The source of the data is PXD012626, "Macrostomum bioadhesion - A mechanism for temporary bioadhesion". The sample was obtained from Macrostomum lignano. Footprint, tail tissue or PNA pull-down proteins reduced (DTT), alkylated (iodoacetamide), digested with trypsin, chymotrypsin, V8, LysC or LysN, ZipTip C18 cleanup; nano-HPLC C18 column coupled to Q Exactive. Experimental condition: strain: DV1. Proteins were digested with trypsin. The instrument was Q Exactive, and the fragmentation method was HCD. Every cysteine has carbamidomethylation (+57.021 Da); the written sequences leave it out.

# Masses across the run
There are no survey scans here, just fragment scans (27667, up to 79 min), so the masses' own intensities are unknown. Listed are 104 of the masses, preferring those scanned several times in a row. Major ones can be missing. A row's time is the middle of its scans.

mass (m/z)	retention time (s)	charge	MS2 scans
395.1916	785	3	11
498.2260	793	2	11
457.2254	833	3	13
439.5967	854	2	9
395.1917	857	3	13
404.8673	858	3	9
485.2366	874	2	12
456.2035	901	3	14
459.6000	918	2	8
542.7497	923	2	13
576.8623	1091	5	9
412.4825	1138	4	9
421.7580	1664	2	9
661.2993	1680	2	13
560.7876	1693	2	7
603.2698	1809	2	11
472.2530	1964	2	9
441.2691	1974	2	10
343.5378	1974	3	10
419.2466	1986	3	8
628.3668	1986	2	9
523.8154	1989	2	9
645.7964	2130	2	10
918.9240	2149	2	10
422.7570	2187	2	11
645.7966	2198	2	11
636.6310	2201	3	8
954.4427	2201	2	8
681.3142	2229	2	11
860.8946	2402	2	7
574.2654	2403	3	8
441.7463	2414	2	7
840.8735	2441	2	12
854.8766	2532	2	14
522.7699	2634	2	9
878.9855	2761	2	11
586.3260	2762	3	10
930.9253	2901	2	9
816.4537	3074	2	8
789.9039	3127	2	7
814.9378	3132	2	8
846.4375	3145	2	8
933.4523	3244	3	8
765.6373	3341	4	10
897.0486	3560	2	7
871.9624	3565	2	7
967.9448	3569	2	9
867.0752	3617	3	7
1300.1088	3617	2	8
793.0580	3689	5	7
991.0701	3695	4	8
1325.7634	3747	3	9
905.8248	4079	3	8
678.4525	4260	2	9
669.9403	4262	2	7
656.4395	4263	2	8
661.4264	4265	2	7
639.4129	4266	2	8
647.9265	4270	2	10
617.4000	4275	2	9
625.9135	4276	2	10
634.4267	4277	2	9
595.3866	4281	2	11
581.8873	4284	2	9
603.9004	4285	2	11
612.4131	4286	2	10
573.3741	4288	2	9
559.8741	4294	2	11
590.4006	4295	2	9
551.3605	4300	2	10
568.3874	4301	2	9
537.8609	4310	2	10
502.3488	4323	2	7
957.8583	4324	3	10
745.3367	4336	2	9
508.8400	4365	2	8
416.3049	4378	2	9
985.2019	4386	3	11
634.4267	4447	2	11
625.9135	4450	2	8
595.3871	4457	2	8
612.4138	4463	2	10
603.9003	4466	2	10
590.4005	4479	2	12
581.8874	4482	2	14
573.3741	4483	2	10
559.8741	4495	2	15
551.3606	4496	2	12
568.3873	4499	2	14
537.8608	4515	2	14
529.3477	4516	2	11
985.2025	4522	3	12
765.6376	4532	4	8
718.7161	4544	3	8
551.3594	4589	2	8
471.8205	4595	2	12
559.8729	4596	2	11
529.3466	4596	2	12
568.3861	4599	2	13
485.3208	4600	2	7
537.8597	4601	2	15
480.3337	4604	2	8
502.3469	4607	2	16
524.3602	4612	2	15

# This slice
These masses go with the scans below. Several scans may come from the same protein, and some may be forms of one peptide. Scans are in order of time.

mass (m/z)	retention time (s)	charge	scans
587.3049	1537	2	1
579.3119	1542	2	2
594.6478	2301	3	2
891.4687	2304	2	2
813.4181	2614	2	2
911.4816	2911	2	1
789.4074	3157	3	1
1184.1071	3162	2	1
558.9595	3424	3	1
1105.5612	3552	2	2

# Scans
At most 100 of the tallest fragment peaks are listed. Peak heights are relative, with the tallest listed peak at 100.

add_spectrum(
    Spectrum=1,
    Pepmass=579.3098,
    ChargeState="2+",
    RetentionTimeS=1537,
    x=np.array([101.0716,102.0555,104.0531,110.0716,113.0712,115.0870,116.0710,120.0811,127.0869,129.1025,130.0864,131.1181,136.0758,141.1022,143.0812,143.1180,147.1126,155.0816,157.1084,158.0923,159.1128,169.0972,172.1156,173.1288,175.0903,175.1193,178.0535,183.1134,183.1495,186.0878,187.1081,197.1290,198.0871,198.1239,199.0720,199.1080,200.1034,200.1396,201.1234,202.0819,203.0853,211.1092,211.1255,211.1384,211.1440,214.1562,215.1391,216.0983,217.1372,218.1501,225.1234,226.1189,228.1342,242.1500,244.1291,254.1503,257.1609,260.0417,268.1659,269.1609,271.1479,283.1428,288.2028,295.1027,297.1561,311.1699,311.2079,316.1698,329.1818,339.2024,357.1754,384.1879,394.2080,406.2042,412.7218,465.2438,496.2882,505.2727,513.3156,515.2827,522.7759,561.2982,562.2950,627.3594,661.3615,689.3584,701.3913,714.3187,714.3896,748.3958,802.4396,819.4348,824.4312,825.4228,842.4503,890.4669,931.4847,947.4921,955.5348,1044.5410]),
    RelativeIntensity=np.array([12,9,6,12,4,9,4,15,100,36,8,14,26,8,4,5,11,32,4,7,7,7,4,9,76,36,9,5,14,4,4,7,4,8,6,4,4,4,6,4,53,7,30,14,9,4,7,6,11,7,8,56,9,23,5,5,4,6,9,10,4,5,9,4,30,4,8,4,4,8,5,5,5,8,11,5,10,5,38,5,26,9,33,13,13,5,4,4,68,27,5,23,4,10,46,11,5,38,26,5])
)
Possible identities:
#1 AMIQSNPQLR, near certain, 99%
Fragment matches: 101.0716 Q immonium, 104.0531 M immonium, 157.1084 y1-H2O+, 158.0923 y1-NH3+, 175.0903 a2+, 175.1193 y1+, 203.0853 b2+, 288.2028 y2+, 311.1699 IQS-H2O internal, 316.1698 b3+, 329.1818 IQS internal, 339.2024 PQL internal, 412.7218 y7-H2O++, 496.2882 y4-NH3+, 513.3156 y4+, 627.3594 y5+, 714.3896 y6+, 824.4312 y7-H2O+, 825.4228 y7-NH3+, 842.4503 y7+, 955.5348 y8+

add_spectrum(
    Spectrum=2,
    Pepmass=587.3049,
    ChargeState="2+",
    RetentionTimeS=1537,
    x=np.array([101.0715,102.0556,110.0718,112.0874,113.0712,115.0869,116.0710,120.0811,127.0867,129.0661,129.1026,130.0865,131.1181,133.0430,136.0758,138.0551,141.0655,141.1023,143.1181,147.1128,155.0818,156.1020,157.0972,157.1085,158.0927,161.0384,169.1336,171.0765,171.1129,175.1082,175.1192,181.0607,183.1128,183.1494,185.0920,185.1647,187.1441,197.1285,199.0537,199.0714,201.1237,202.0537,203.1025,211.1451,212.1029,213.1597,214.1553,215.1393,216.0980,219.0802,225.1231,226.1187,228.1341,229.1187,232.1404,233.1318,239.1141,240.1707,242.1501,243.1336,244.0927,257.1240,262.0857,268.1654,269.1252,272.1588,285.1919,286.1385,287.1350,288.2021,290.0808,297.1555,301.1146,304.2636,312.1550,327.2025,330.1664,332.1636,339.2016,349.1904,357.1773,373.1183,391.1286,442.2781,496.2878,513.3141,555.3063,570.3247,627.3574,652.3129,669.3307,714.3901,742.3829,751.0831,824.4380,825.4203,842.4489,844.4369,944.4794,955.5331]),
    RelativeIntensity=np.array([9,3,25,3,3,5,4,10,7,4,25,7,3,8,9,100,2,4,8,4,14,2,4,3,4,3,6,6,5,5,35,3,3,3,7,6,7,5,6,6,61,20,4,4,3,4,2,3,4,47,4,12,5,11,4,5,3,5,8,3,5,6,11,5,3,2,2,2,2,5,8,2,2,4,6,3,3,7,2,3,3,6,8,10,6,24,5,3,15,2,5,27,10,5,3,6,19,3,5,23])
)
Relative to scan 1, the neutral mass is about 15.99 Da heavier. The peaks in common include that scan's y1+, y2+, y4+, y5+, y6+, y7+ and y8+. Shifted by that mass: scan 1's b2+ to 219.0802, b3+ to 332.1636.
Possible identities:
#1 AM[Oxidation]IQSNPQLR, near certain, 99%
Fragment matches: 101.0715 Q immonium, 112.0874 R-NH3 immonium, 155.0818 b2-CH4SO+, 157.1085 y1-H2O+, 158.0927 y1-NH3+, 175.1192 y1+, 219.0802 b2+, 268.1654 b3-CH4SO+, 288.2021 y2+, 332.1636 b3+, 339.2016 PQL internal, 496.2878 y4-NH3+, 513.3141 y4+, 555.3063 parent-CH4SO++, 627.3574 y5+, 714.3901 y6+, 824.4380 y7-H2O+, 825.4203 y7-NH3+, 842.4489 y7+, 955.5331 y8+

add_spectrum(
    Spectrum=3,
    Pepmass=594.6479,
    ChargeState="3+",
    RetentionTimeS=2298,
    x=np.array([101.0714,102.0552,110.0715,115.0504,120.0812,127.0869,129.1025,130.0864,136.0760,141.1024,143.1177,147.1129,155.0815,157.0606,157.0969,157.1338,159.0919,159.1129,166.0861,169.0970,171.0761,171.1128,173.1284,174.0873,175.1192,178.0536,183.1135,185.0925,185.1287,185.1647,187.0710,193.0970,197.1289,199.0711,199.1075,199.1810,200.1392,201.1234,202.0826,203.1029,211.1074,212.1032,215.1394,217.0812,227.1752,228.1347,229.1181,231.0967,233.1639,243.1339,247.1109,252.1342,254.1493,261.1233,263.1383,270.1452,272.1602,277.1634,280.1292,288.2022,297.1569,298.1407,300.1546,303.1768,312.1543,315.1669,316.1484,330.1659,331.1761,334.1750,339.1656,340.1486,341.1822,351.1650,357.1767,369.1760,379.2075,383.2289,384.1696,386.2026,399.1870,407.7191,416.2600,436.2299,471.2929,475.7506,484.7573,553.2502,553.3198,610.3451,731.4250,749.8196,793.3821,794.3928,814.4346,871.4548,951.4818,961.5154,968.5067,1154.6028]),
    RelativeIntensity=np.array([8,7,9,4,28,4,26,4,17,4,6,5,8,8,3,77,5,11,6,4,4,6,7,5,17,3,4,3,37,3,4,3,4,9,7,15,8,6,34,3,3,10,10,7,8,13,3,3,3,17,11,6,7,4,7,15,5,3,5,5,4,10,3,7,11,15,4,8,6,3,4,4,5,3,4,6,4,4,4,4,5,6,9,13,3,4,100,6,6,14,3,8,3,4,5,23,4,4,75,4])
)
Possible identities:
#1 ALSNLESVPGGFGHLQR, near certain, 99%
Fragment matches: 101.0714 Q immonium, 102.0552 E immonium, 110.0715 H immonium, 115.0504 GG internal, 120.0812 F immonium, 127.0869 PG-CO internal, 155.0815 PG internal, 157.1338 a2+, 173.1284 LS-CO internal, 174.0873 SN-CO internal, 175.1192 y1+, 183.1135 LS-H2O internal, 185.1287 b2+, 197.1289 VP internal, 199.0711 ES-H2O internal, 200.1392 NL-CO internal, 201.1234 LS internal, 202.0826 SN internal, 212.1032 PGG internal, 215.1394 LE-CO internal, 217.0812 ES internal, 228.1347 NL internal, 243.1339 LE internal, 254.1493 b3-H2O+, 272.1602 b3+, 277.1634 y4++, 297.1569 y5-NH3++, 298.1407 ESV-H2O internal, 303.1768 y2+, 312.1543 LES-H2O internal, 315.1669 LSN internal, 316.1484 ESV internal, 330.1659 LES internal, 339.1656 NLE-H2O internal, 341.1822 SVPG internal, 357.1767 NLE internal, 369.1760 b4-NH3+, 379.2075 y6++, 386.2026 b4+, 407.7191 y7++, 416.2600 y3+, 436.2299 y8++, 484.7573 y9++, 553.2502 PGGFGH internal, 553.3198 y4+, 610.3451 y5+, 814.4346 b8+, 871.4548 y8+, 951.4818 b10-NH3+, 968.5067 b10+, 1154.6028 y11+

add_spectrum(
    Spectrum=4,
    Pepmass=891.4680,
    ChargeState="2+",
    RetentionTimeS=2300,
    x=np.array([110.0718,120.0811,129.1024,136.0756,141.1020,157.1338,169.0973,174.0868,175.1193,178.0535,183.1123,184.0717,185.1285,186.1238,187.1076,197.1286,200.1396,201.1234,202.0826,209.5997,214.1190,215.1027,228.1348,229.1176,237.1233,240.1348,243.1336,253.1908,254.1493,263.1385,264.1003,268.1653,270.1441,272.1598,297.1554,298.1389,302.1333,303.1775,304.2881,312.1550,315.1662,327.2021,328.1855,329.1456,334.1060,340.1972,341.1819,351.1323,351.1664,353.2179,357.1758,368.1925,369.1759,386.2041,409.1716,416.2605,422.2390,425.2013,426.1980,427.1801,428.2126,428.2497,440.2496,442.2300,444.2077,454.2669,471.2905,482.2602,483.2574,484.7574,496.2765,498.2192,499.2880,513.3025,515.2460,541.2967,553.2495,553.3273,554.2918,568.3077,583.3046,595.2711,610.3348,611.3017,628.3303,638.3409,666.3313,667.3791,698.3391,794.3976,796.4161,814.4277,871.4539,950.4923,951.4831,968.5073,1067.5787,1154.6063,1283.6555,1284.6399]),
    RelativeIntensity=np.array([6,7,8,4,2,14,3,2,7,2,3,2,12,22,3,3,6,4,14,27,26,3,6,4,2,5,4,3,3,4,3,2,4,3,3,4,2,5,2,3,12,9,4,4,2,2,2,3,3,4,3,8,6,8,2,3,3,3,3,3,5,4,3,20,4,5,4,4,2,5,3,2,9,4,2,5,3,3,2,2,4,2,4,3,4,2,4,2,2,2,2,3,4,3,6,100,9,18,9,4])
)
Same neutral mass as scan 3, at another charge and at about the same time. Shared peaks include scan 3's b8+, b10+, y1+, y2+, y3+, y8+, y9++ and y11+.
Possible identities:
#1 ALSNLESVPGGFGHLQR, near certain, 99%
Fragment matches: 110.0718 H immonium, 120.0811 F immonium, 157.1338 a2+, 169.0973 SV-H2O internal, 174.0868 SN-CO internal, 175.1193 y1+, 183.1123 LS-H2O internal, 184.0717 SN-H2O internal, 185.1285 b2+, 187.1076 SV internal, 197.1286 VP internal, 200.1396 NL-CO internal, 201.1234 LS internal, 202.0826 SN internal, 228.1348 NL internal, 243.1336 LE internal, 254.1493 b3-H2O+, 272.1598 b3+, 297.1554 LSN-H2O internal, 303.1775 y2+, 315.1662 LSN internal, 341.1819 SVPG internal, 357.1758 NLE internal, 368.1925 b4-H2O+, 369.1759 b4-NH3+, 386.2041 b4+, 416.2605 y3+, 428.2497 LSNL internal, 444.2077 SNLE internal, 471.2905 a5+, 482.2602 b5-NH3+, 484.7574 y9++, 499.2880 b5+, 553.2495 PGGFGH internal, 611.3017 b6-NH3+, 628.3303 b6+, 698.3391 b7-NH3+, 796.4161 b8-H2O+, 814.4277 b8+, 871.4539 y8+, 950.4923 b10-H2O+, 951.4831 b10-NH3+, 968.5073 b10+, 1067.5787 y10+, 1154.6063 y11+, 1283.6555 y12+

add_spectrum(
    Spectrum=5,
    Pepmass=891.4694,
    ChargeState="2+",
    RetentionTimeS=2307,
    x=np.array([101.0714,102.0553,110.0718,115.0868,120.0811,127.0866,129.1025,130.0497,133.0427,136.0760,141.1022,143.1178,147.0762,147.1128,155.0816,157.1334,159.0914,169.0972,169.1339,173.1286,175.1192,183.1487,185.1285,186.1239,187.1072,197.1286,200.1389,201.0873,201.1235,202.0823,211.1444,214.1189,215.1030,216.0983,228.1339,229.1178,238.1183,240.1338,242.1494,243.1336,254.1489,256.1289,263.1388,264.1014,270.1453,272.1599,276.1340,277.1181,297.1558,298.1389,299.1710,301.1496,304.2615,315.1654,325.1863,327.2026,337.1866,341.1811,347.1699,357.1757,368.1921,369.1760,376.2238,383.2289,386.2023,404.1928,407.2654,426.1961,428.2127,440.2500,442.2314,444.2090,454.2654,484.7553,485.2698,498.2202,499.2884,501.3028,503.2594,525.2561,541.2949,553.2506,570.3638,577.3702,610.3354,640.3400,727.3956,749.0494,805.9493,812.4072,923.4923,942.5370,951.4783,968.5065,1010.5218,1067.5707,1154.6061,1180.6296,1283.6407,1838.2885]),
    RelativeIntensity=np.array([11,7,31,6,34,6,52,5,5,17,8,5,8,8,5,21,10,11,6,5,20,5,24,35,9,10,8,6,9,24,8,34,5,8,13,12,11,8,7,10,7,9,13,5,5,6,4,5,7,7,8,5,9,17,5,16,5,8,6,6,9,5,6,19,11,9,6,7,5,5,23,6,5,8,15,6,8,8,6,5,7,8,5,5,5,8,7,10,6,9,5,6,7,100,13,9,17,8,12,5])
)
Same neutral mass as scan 3, at another charge and at about the same time. The peaks in common include that scan's b2+, b3+, b4+, b10+, y1+, y5+, y9++ and y11+.
Possible identities:
#1 ALSNLESVPGGFGHLQR, near certain, 99%
Fragment matches: 101.0714 Q immonium, 102.0553 E immonium, 110.0718 H immonium, 120.0811 F immonium, 157.1334 a2+, 175.1192 y1+, 185.1285 b2+, 254.1489 b3-H2O+, 272.1599 b3+, 297.1558 LSN-H2O internal, 315.1654 LSN internal, 341.1811 SVPG internal, 357.1757 NLE internal, 368.1921 b4-H2O+, 369.1760 b4-NH3+, 386.2023 b4+, 444.2090 SNLE internal, 484.7553 y9++, 499.2884 b5+, 553.2506 PGGFGH internal, 610.3354 y5+, 951.4783 b10-NH3+, 968.5065 b10+, 1067.5707 y10+, 1154.6061 y11+, 1283.6407 y12+

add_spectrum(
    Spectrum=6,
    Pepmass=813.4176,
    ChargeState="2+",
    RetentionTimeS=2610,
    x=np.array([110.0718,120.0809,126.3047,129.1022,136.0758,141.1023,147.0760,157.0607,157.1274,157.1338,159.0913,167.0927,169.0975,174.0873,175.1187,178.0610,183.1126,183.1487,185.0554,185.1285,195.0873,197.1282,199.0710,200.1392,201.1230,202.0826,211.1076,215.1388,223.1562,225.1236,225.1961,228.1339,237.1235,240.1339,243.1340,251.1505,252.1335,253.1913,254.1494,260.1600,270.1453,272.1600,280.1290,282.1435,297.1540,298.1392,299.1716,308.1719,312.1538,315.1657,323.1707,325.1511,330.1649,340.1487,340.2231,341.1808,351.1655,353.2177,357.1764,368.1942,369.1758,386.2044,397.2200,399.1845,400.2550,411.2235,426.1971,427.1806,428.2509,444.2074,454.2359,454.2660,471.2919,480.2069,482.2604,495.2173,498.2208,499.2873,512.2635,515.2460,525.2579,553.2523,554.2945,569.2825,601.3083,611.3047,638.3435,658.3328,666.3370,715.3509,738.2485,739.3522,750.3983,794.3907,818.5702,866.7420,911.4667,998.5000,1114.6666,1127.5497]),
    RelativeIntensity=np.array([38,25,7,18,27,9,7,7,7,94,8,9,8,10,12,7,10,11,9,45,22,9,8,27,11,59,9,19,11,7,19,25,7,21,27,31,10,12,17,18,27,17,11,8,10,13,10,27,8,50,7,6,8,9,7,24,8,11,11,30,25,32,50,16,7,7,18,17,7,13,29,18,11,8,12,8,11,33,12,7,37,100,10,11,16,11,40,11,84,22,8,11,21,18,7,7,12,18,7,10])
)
Relative to scan 4, this peptide measures about 156.10 Da lighter. Recurring here: scan 4's b2+, b3+, b4+ and b5+. Shifted by that mass: scan 4's y2+ to 147.0760 (y1+ here), y3+ to 260.1600 (y2+ here), y11+ to 998.5000 (y10+ here), y12+ to 1127.5497 (y11+ here).
Possible identities:
#1 ALSNLESVPGGFGHLQ, near certain, 99%
Fragment matches: 110.0718 H immonium, 120.0809 F immonium, 147.0760 y1+, 157.1338 a2+, 185.1285 b2+, 243.1340 y2-NH3+, 254.1494 b3-H2O+, 260.1600 y2+, 272.1600 b3+, 297.1540 LSN-H2O internal, 308.1719 GHL internal, 312.1538 LES-H2O internal, 315.1657 LSN internal, 330.1649 LES internal, 341.1808 SVPG internal, 357.1764 NLE internal, 368.1942 b4-H2O+, 369.1758 b4-NH3+, 386.2044 b4+, 397.2200 y3+, 428.2509 LSNL internal, 444.2074 SNLE internal, 454.2359 y4+, 471.2919 a5+, 482.2604 b5-NH3+, 499.2873 b5+, 553.2523 PGGFGH internal, 601.3083 y5+, 611.3047 b6-NH3+, 658.3328 y6+, 715.3509 b7+, 911.4667 b9+, 998.5000 y10+, 1127.5497 y11+

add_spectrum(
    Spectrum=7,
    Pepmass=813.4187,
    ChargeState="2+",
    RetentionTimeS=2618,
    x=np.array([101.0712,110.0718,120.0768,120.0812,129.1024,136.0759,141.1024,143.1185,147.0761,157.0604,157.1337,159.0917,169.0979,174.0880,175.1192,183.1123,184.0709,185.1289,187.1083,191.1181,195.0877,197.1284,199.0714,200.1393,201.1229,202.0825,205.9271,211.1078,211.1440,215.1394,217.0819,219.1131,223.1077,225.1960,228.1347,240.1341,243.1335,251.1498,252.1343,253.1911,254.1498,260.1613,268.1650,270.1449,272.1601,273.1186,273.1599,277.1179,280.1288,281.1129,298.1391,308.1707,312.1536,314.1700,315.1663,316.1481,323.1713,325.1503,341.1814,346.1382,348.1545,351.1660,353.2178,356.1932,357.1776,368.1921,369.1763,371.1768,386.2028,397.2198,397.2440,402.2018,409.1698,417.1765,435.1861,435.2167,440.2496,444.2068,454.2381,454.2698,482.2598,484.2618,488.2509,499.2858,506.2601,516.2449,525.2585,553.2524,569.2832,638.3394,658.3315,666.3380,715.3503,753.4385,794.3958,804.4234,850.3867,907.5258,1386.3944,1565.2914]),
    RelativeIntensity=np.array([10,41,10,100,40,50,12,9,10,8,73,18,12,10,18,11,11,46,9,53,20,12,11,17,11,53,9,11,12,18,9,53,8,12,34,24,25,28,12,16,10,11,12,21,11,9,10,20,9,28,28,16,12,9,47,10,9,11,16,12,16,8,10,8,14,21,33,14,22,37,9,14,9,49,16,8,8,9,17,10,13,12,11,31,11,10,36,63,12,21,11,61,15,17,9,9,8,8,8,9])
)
The same precursor as scan 6 and at about the same time. Recurring here: that scan's b4+, b5+, b7+, y1+, y2+, y3+, y4+ and y6+.
Possible identities:
#1 ALSNLESVPGGFGHLQ, near certain, 99%
Fragment matches: 101.0712 Q immonium, 110.0718 H immonium, 120.0812 F immonium, 147.0761 y1+, 157.1337 a2+, 185.1289 b2+, 243.1335 y2-NH3+, 254.1498 b3-H2O+, 260.1613 y2+, 272.1601 b3+, 298.1391 ESV-H2O internal, 308.1707 GHL internal, 315.1663 LSN internal, 316.1481 ESV internal, 341.1814 SVPG internal, 357.1776 NLE internal, 368.1921 b4-H2O+, 369.1763 b4-NH3+, 386.2028 b4+, 397.2198 y3+, 444.2068 SNLE internal, 454.2381 y4+, 482.2598 b5-NH3+, 499.2858 b5+, 553.2524 PGGFGH internal, 658.3315 y6+, 715.3503 b7+, 804.4234 parent-H2O++

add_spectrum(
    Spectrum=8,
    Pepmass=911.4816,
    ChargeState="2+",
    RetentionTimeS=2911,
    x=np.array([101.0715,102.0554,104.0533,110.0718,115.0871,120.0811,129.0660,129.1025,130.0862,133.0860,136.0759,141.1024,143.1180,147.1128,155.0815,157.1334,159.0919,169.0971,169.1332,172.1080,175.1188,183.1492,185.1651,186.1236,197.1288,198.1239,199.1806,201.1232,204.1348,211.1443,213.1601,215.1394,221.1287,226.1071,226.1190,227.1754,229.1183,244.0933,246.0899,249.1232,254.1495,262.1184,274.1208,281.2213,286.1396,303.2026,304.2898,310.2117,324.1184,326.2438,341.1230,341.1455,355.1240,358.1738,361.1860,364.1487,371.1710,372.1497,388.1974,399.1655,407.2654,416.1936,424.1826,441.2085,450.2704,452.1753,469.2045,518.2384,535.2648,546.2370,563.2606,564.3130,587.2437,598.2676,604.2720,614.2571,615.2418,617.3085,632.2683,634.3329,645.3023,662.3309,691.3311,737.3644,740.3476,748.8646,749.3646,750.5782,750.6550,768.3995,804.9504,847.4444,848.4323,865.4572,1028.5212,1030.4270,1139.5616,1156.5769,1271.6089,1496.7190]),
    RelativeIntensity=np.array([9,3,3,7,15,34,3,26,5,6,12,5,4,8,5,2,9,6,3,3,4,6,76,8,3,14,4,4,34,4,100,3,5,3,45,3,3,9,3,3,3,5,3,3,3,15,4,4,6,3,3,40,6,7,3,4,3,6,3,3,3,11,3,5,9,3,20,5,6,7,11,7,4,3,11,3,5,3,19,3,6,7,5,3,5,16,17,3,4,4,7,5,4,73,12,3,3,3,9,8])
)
Possible identities:
#1 VLIPQDQYPGFNFVGK, near certain, 99%
Fragment matches: 101.0715 Q immonium, 120.0811 F immonium, 129.1025 y1-H2O+, 130.0862 y1-NH3+, 136.0759 Y immonium, 147.1128 y1+, 155.0815 PG internal, 183.1492 IP-CO internal, 185.1651 a2+, 186.1236 y2-H2O+, 198.1239 PQ-CO internal, 199.1806 LI-CO internal, 204.1348 y2+, 211.1443 IP internal, 213.1601 b2+, 226.1190 PQ internal, 227.1754 LI internal, 244.0933 QD internal, 262.1184 FN internal, 303.2026 y3+, 326.2438 b3+, 341.1455 PQD internal, 361.1860 NFV internal, 372.1497 QDQ internal, 416.1936 PGFN internal, 450.2704 y4+, 469.2045 PQDQ internal, 563.2606 PGFNF internal, 564.3130 y5+, 632.2683 PQDQY internal, 662.3309 PGFNFV internal, 691.3311 y12-H2O++, 740.3476 y13-NH3++, 748.8646 y13++, 749.3646 y13++ isotope, 768.3995 y7+, 848.4323 y8-NH3+, 865.4572 y8+, 1028.5212 y9+, 1139.5616 y10-NH3+, 1156.5769 y10+, 1271.6089 y11+, 1496.7190 y13+

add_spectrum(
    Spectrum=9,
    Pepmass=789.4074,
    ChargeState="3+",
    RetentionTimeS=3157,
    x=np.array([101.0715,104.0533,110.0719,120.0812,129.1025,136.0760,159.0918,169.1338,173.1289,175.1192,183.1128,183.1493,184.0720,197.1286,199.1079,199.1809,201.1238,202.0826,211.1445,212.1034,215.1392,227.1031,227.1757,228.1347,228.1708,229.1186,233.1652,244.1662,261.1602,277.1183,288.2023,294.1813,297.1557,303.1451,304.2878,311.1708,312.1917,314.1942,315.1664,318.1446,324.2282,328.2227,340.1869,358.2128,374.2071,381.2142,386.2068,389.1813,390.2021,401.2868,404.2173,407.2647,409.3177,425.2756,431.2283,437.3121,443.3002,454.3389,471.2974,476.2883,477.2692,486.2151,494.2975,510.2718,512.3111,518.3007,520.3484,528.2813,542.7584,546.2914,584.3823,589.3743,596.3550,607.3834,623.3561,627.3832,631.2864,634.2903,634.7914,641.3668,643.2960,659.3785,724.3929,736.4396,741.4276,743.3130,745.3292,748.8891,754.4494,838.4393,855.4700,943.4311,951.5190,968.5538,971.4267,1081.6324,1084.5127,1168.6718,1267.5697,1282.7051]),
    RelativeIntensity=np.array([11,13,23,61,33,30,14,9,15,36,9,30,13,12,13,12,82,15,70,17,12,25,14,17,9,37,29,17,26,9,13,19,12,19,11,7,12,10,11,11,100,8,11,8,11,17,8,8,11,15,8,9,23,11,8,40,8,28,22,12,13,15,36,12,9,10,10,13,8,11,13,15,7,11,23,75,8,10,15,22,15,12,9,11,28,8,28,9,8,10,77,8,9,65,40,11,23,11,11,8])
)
Possible identities:
#1 DLMDRNPELNSLLNNPEILR, near certain, 99%
Fragment matches: 104.0533 M immonium, 175.1192 y1+, 201.1238 a2+, 229.1186 b2+, 288.2023 y2+, 297.1557 LNS-H2O internal, 314.1942 y5++, 315.1664 LNS internal, 340.1869 PEL internal, 401.2868 y3+, 486.2151 b8++, 542.7584 b9++, 627.3832 y5+, 631.2864 b5+, 634.2903 b11-H2O++, 634.7914 b11-H2O++ isotope, 643.2960 b11++, 724.3929 y6-NH3+, 741.4276 y6+, 745.3292 b6+, 838.4393 y7-NH3+, 855.4700 y7+, 943.4311 a8+, 951.5190 y8-NH3+, 968.5538 y8+, 971.4267 b8+, 1081.6324 y9+, 1084.5127 b9+, 1168.6718 y10+, 1267.5697 b11-H2O+, 1282.7051 y11+

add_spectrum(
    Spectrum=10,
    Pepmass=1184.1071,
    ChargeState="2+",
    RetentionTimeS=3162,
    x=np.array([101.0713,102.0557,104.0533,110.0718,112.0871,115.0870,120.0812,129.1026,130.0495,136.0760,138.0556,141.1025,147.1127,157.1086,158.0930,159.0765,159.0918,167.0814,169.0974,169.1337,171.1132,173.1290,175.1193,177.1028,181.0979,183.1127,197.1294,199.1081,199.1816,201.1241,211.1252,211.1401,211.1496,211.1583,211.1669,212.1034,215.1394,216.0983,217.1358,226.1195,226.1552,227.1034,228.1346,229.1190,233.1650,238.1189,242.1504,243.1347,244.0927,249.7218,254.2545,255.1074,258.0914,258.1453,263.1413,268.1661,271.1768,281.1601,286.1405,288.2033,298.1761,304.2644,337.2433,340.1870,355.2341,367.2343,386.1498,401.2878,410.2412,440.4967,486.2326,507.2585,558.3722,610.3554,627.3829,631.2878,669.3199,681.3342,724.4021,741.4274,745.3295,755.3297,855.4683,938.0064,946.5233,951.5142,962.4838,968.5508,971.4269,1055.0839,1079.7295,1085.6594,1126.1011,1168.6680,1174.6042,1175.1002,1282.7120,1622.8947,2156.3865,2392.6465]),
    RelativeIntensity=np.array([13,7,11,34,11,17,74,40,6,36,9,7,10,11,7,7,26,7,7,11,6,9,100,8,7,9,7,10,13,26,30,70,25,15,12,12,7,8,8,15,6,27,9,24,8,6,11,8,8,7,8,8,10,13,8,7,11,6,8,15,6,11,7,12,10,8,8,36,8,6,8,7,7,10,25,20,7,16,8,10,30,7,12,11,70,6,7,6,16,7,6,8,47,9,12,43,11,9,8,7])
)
Possible identities:
#1 DLMDRNPELNSLLNNPEILR at M+1, near certain, 99%
Fragment matches: 102.0557 E immonium, 104.0533 M immonium, 112.0871 R-NH3 immonium, 157.1086 y1-H2O+, 158.0930 y1-NH3+, 175.1193 y1+, 201.1241 a2+, 229.1190 b2+, 271.1768 y2-NH3+, 288.2033 y2+, 340.1870 PEL internal, 401.2878 y3+, 610.3554 y5-NH3+, 627.3829 y5+, 631.2878 b5+, 724.4021 y6-NH3+, 741.4274 y6+, 745.3295 b6+, 855.4683 y7+, 938.0064 y16-NH3++, 946.5233 y16++, 968.5508 y8+, 971.4269 b8+, 1126.1011 y19++, 1168.6680 y10+, 1174.6042 parent-H2O++, 1175.1002 parent-NH3++, 1282.7120 y11+

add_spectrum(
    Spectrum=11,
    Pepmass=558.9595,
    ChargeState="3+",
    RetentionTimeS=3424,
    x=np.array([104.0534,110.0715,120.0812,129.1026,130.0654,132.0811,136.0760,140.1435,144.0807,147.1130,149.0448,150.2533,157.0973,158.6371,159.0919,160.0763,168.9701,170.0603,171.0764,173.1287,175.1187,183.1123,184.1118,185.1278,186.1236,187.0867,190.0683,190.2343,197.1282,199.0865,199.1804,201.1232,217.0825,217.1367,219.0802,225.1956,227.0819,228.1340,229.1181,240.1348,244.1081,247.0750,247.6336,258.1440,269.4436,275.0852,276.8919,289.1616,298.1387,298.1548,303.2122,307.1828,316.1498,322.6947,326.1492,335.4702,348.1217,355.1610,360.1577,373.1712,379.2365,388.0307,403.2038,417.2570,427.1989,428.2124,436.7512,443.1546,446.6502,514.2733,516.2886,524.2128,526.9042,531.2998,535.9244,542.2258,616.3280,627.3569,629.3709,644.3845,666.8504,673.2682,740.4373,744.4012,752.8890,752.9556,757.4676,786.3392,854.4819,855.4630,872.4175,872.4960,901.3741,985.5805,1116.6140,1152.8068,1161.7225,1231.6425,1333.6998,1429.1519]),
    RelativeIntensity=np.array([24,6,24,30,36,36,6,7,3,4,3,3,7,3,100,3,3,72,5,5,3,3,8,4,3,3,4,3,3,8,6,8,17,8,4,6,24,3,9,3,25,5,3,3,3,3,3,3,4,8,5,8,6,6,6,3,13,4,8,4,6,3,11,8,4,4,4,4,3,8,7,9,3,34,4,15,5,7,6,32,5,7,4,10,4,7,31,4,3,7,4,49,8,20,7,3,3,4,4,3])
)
Possible identities:
#1 WGVTDMIDLLNNRK, near certain, 99%
Fragment matches: 104.0534 M immonium, 129.1026 y1-H2O+, 147.1130 y1+, 159.0919 W immonium, 240.1348 GVT-H2O internal, 244.1081 b2+, 258.1440 GVT internal, 298.1387 VTD-H2O internal, 303.2122 y2+, 316.1498 VTD internal, 322.6947 y5++, 348.1217 TDM internal, 360.1577 DMI internal, 373.1712 GVTD internal, 379.2365 y6++, 417.2570 y3+, 436.7512 y7++, 514.2733 y4-NH3+, 531.2998 y4+, 616.3280 y10++, 627.3569 y5-NH3+, 644.3845 y5+, 666.8504 y11++, 740.4373 y6-NH3+, 757.4676 y6+, 854.4819 y7-H2O+, 855.4630 y7-NH3+, 872.4960 y7+, 985.5805 y8+, 1116.6140 y9+, 1231.6425 y10+

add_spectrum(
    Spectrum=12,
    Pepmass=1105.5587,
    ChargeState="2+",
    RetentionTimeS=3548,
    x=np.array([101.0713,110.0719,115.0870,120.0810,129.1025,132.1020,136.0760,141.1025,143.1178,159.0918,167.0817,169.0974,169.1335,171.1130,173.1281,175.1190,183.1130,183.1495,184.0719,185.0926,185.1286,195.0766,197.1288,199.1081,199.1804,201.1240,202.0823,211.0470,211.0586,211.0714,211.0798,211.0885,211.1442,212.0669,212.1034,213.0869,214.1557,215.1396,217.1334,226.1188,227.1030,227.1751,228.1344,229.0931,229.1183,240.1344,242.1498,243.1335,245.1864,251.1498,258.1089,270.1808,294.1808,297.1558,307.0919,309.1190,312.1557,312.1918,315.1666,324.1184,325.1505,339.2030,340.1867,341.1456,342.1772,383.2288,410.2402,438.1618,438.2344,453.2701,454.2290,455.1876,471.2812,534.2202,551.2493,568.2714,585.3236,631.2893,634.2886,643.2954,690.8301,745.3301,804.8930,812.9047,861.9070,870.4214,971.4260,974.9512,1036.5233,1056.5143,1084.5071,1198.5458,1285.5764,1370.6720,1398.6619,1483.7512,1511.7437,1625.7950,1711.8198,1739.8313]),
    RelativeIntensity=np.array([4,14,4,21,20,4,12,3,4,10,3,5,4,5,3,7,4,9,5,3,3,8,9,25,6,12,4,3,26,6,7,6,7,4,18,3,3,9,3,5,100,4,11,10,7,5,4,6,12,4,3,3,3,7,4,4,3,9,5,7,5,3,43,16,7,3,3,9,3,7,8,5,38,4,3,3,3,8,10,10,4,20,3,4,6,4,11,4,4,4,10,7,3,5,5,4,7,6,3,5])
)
Against scan 9, the neutral mass is about 156.10 Da lighter. The peaks in common include that scan's b2+, b5+, b6+, b8+, b9+ and b11++. Shifted by that mass: scan 9's y2+ to 132.1020 (y1+ here), y3+ to 245.1864 (y2+ here), y5+ to 471.2812 (y4+ here), y6+ to 585.3236 (y5+ here).
Possible identities:
#1 DLMDRNPELNSLLNNPEIL, near certain, 99%
Fragment matches: 132.1020 y1+, 201.1240 a2+, 227.1751 y2-H2O+, 229.1183 b2+, 245.1864 y2+, 297.1558 LNS-H2O internal, 315.1666 LNS internal, 340.1867 PEL internal, 341.1456 NPE internal, 342.1772 LNN internal, 453.2701 y4-H2O+, 454.2290 NPEL internal, 455.1876 NNPE internal, 471.2812 y4+, 585.3236 y5+, 631.2893 b5+, 634.2886 b11-H2O++, 643.2954 b11++, 690.8301 b12-H2O++, 745.3301 b6+, 804.8930 b14-NH3++, 861.9070 b15-NH3++, 870.4214 b15++, 971.4260 b8+, 974.9512 b17-NH3++, 1056.5143 a9+, 1084.5071 b9+, 1198.5458 b10+, 1285.5764 b11+, 1370.6720 a12+, 1398.6619 b12+, 1483.7512 a13+, 1511.7437 b13+, 1625.7950 b14+, 1739.8313 b15+

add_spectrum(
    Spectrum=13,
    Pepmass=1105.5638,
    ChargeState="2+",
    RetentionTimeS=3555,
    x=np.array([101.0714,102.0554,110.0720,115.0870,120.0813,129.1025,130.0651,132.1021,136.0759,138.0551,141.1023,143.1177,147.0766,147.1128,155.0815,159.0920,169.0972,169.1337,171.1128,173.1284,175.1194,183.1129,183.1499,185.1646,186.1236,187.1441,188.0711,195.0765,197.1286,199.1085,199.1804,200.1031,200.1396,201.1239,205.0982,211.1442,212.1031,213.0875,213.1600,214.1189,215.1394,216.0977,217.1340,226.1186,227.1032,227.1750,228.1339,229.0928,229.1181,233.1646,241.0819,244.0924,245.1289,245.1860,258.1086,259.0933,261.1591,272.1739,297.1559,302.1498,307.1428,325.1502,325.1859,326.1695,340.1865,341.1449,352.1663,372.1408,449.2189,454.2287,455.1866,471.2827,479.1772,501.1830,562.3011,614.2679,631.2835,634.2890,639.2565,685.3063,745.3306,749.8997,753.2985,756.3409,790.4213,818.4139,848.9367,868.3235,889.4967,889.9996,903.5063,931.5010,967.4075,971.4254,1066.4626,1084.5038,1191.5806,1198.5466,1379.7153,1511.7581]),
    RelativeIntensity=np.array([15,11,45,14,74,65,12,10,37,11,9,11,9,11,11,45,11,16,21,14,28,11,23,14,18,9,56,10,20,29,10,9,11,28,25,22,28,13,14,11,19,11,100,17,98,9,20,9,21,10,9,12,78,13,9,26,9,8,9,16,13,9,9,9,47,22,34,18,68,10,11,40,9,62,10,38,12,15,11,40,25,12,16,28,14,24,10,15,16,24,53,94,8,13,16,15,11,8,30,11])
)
The same precursor as scan 12 and at about the same time. The peaks in common include that scan's b6+, b8+, b9+, b10+, b13+, y1+, y2+ and y4+.
Possible identities:
#1 DLMDRNPELNSLLNNPEIL, very likely, 90%
Fragment matches: 102.0554 E immonium, 132.1021 y1+, 201.1239 a2+, 227.1750 y2-H2O+, 229.1181 b2+, 245.1860 y2+, 471.2827 y4+, 614.2679 b5-NH3+, 631.2835 b5+, 634.2890 b11-H2O++, 745.3306 b6+, 971.4254 b8+, 1084.5038 b9+, 1198.5466 b10+, 1511.7581 b13+

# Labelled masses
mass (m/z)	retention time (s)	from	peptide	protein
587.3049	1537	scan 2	AM[Oxidation]IQSNPQLR	Ubiquilin (A0A267FL94)
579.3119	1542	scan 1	AMIQSNPQLR	Ubiquilin (A0A267FL94)
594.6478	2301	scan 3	ALSNLESVPGGFGHLQR	Ubiquilin (A0A267FL94)
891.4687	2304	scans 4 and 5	ALSNLESVPGGFGHLQR	Ubiquilin (A0A267FL94)
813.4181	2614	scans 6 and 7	ALSNLESVPGGFGHLQ	Ubiquilin (A0A267FL94)
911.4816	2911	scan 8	VLIPQDQYPGFNFVGK	KHDC4/BBP-like KH-domain type I domain-containing protein (A0A267FMW7)
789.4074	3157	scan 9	DLMDRNPELNSLLNNPEILR	Ubiquilin (A0A267FL94)
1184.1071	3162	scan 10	DLMDRNPELNSLLNNPEILR at M+1	Ubiquilin (A0A267FL94)
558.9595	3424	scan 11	WGVTDMIDLLNNRK	KHDC4/BBP-like KH-domain type I domain-containing protein (A0A267FMW7)
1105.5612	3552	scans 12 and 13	DLMDRNPELNSLLNNPEIL	Ubiquilin (A0A267FL94)

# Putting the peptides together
- Scans 1, 2, 3, 4, 5, 6, 7, 9, 10, 12 and 13: 5 peptides of Ubiquilin (BOX15_Mlig020448g3, A0A267FL94). These scans cover residues 169-198 and 220-236 of its 533 residues.
- Scans 8 and 11: 2 peptides of KHDC4/BBP-like KH-domain type I domain-containing protein (BOX15_Mlig008563g5, A0A267FMW7). These scans cover residues 140-153 and 160-175 of its 445 residues.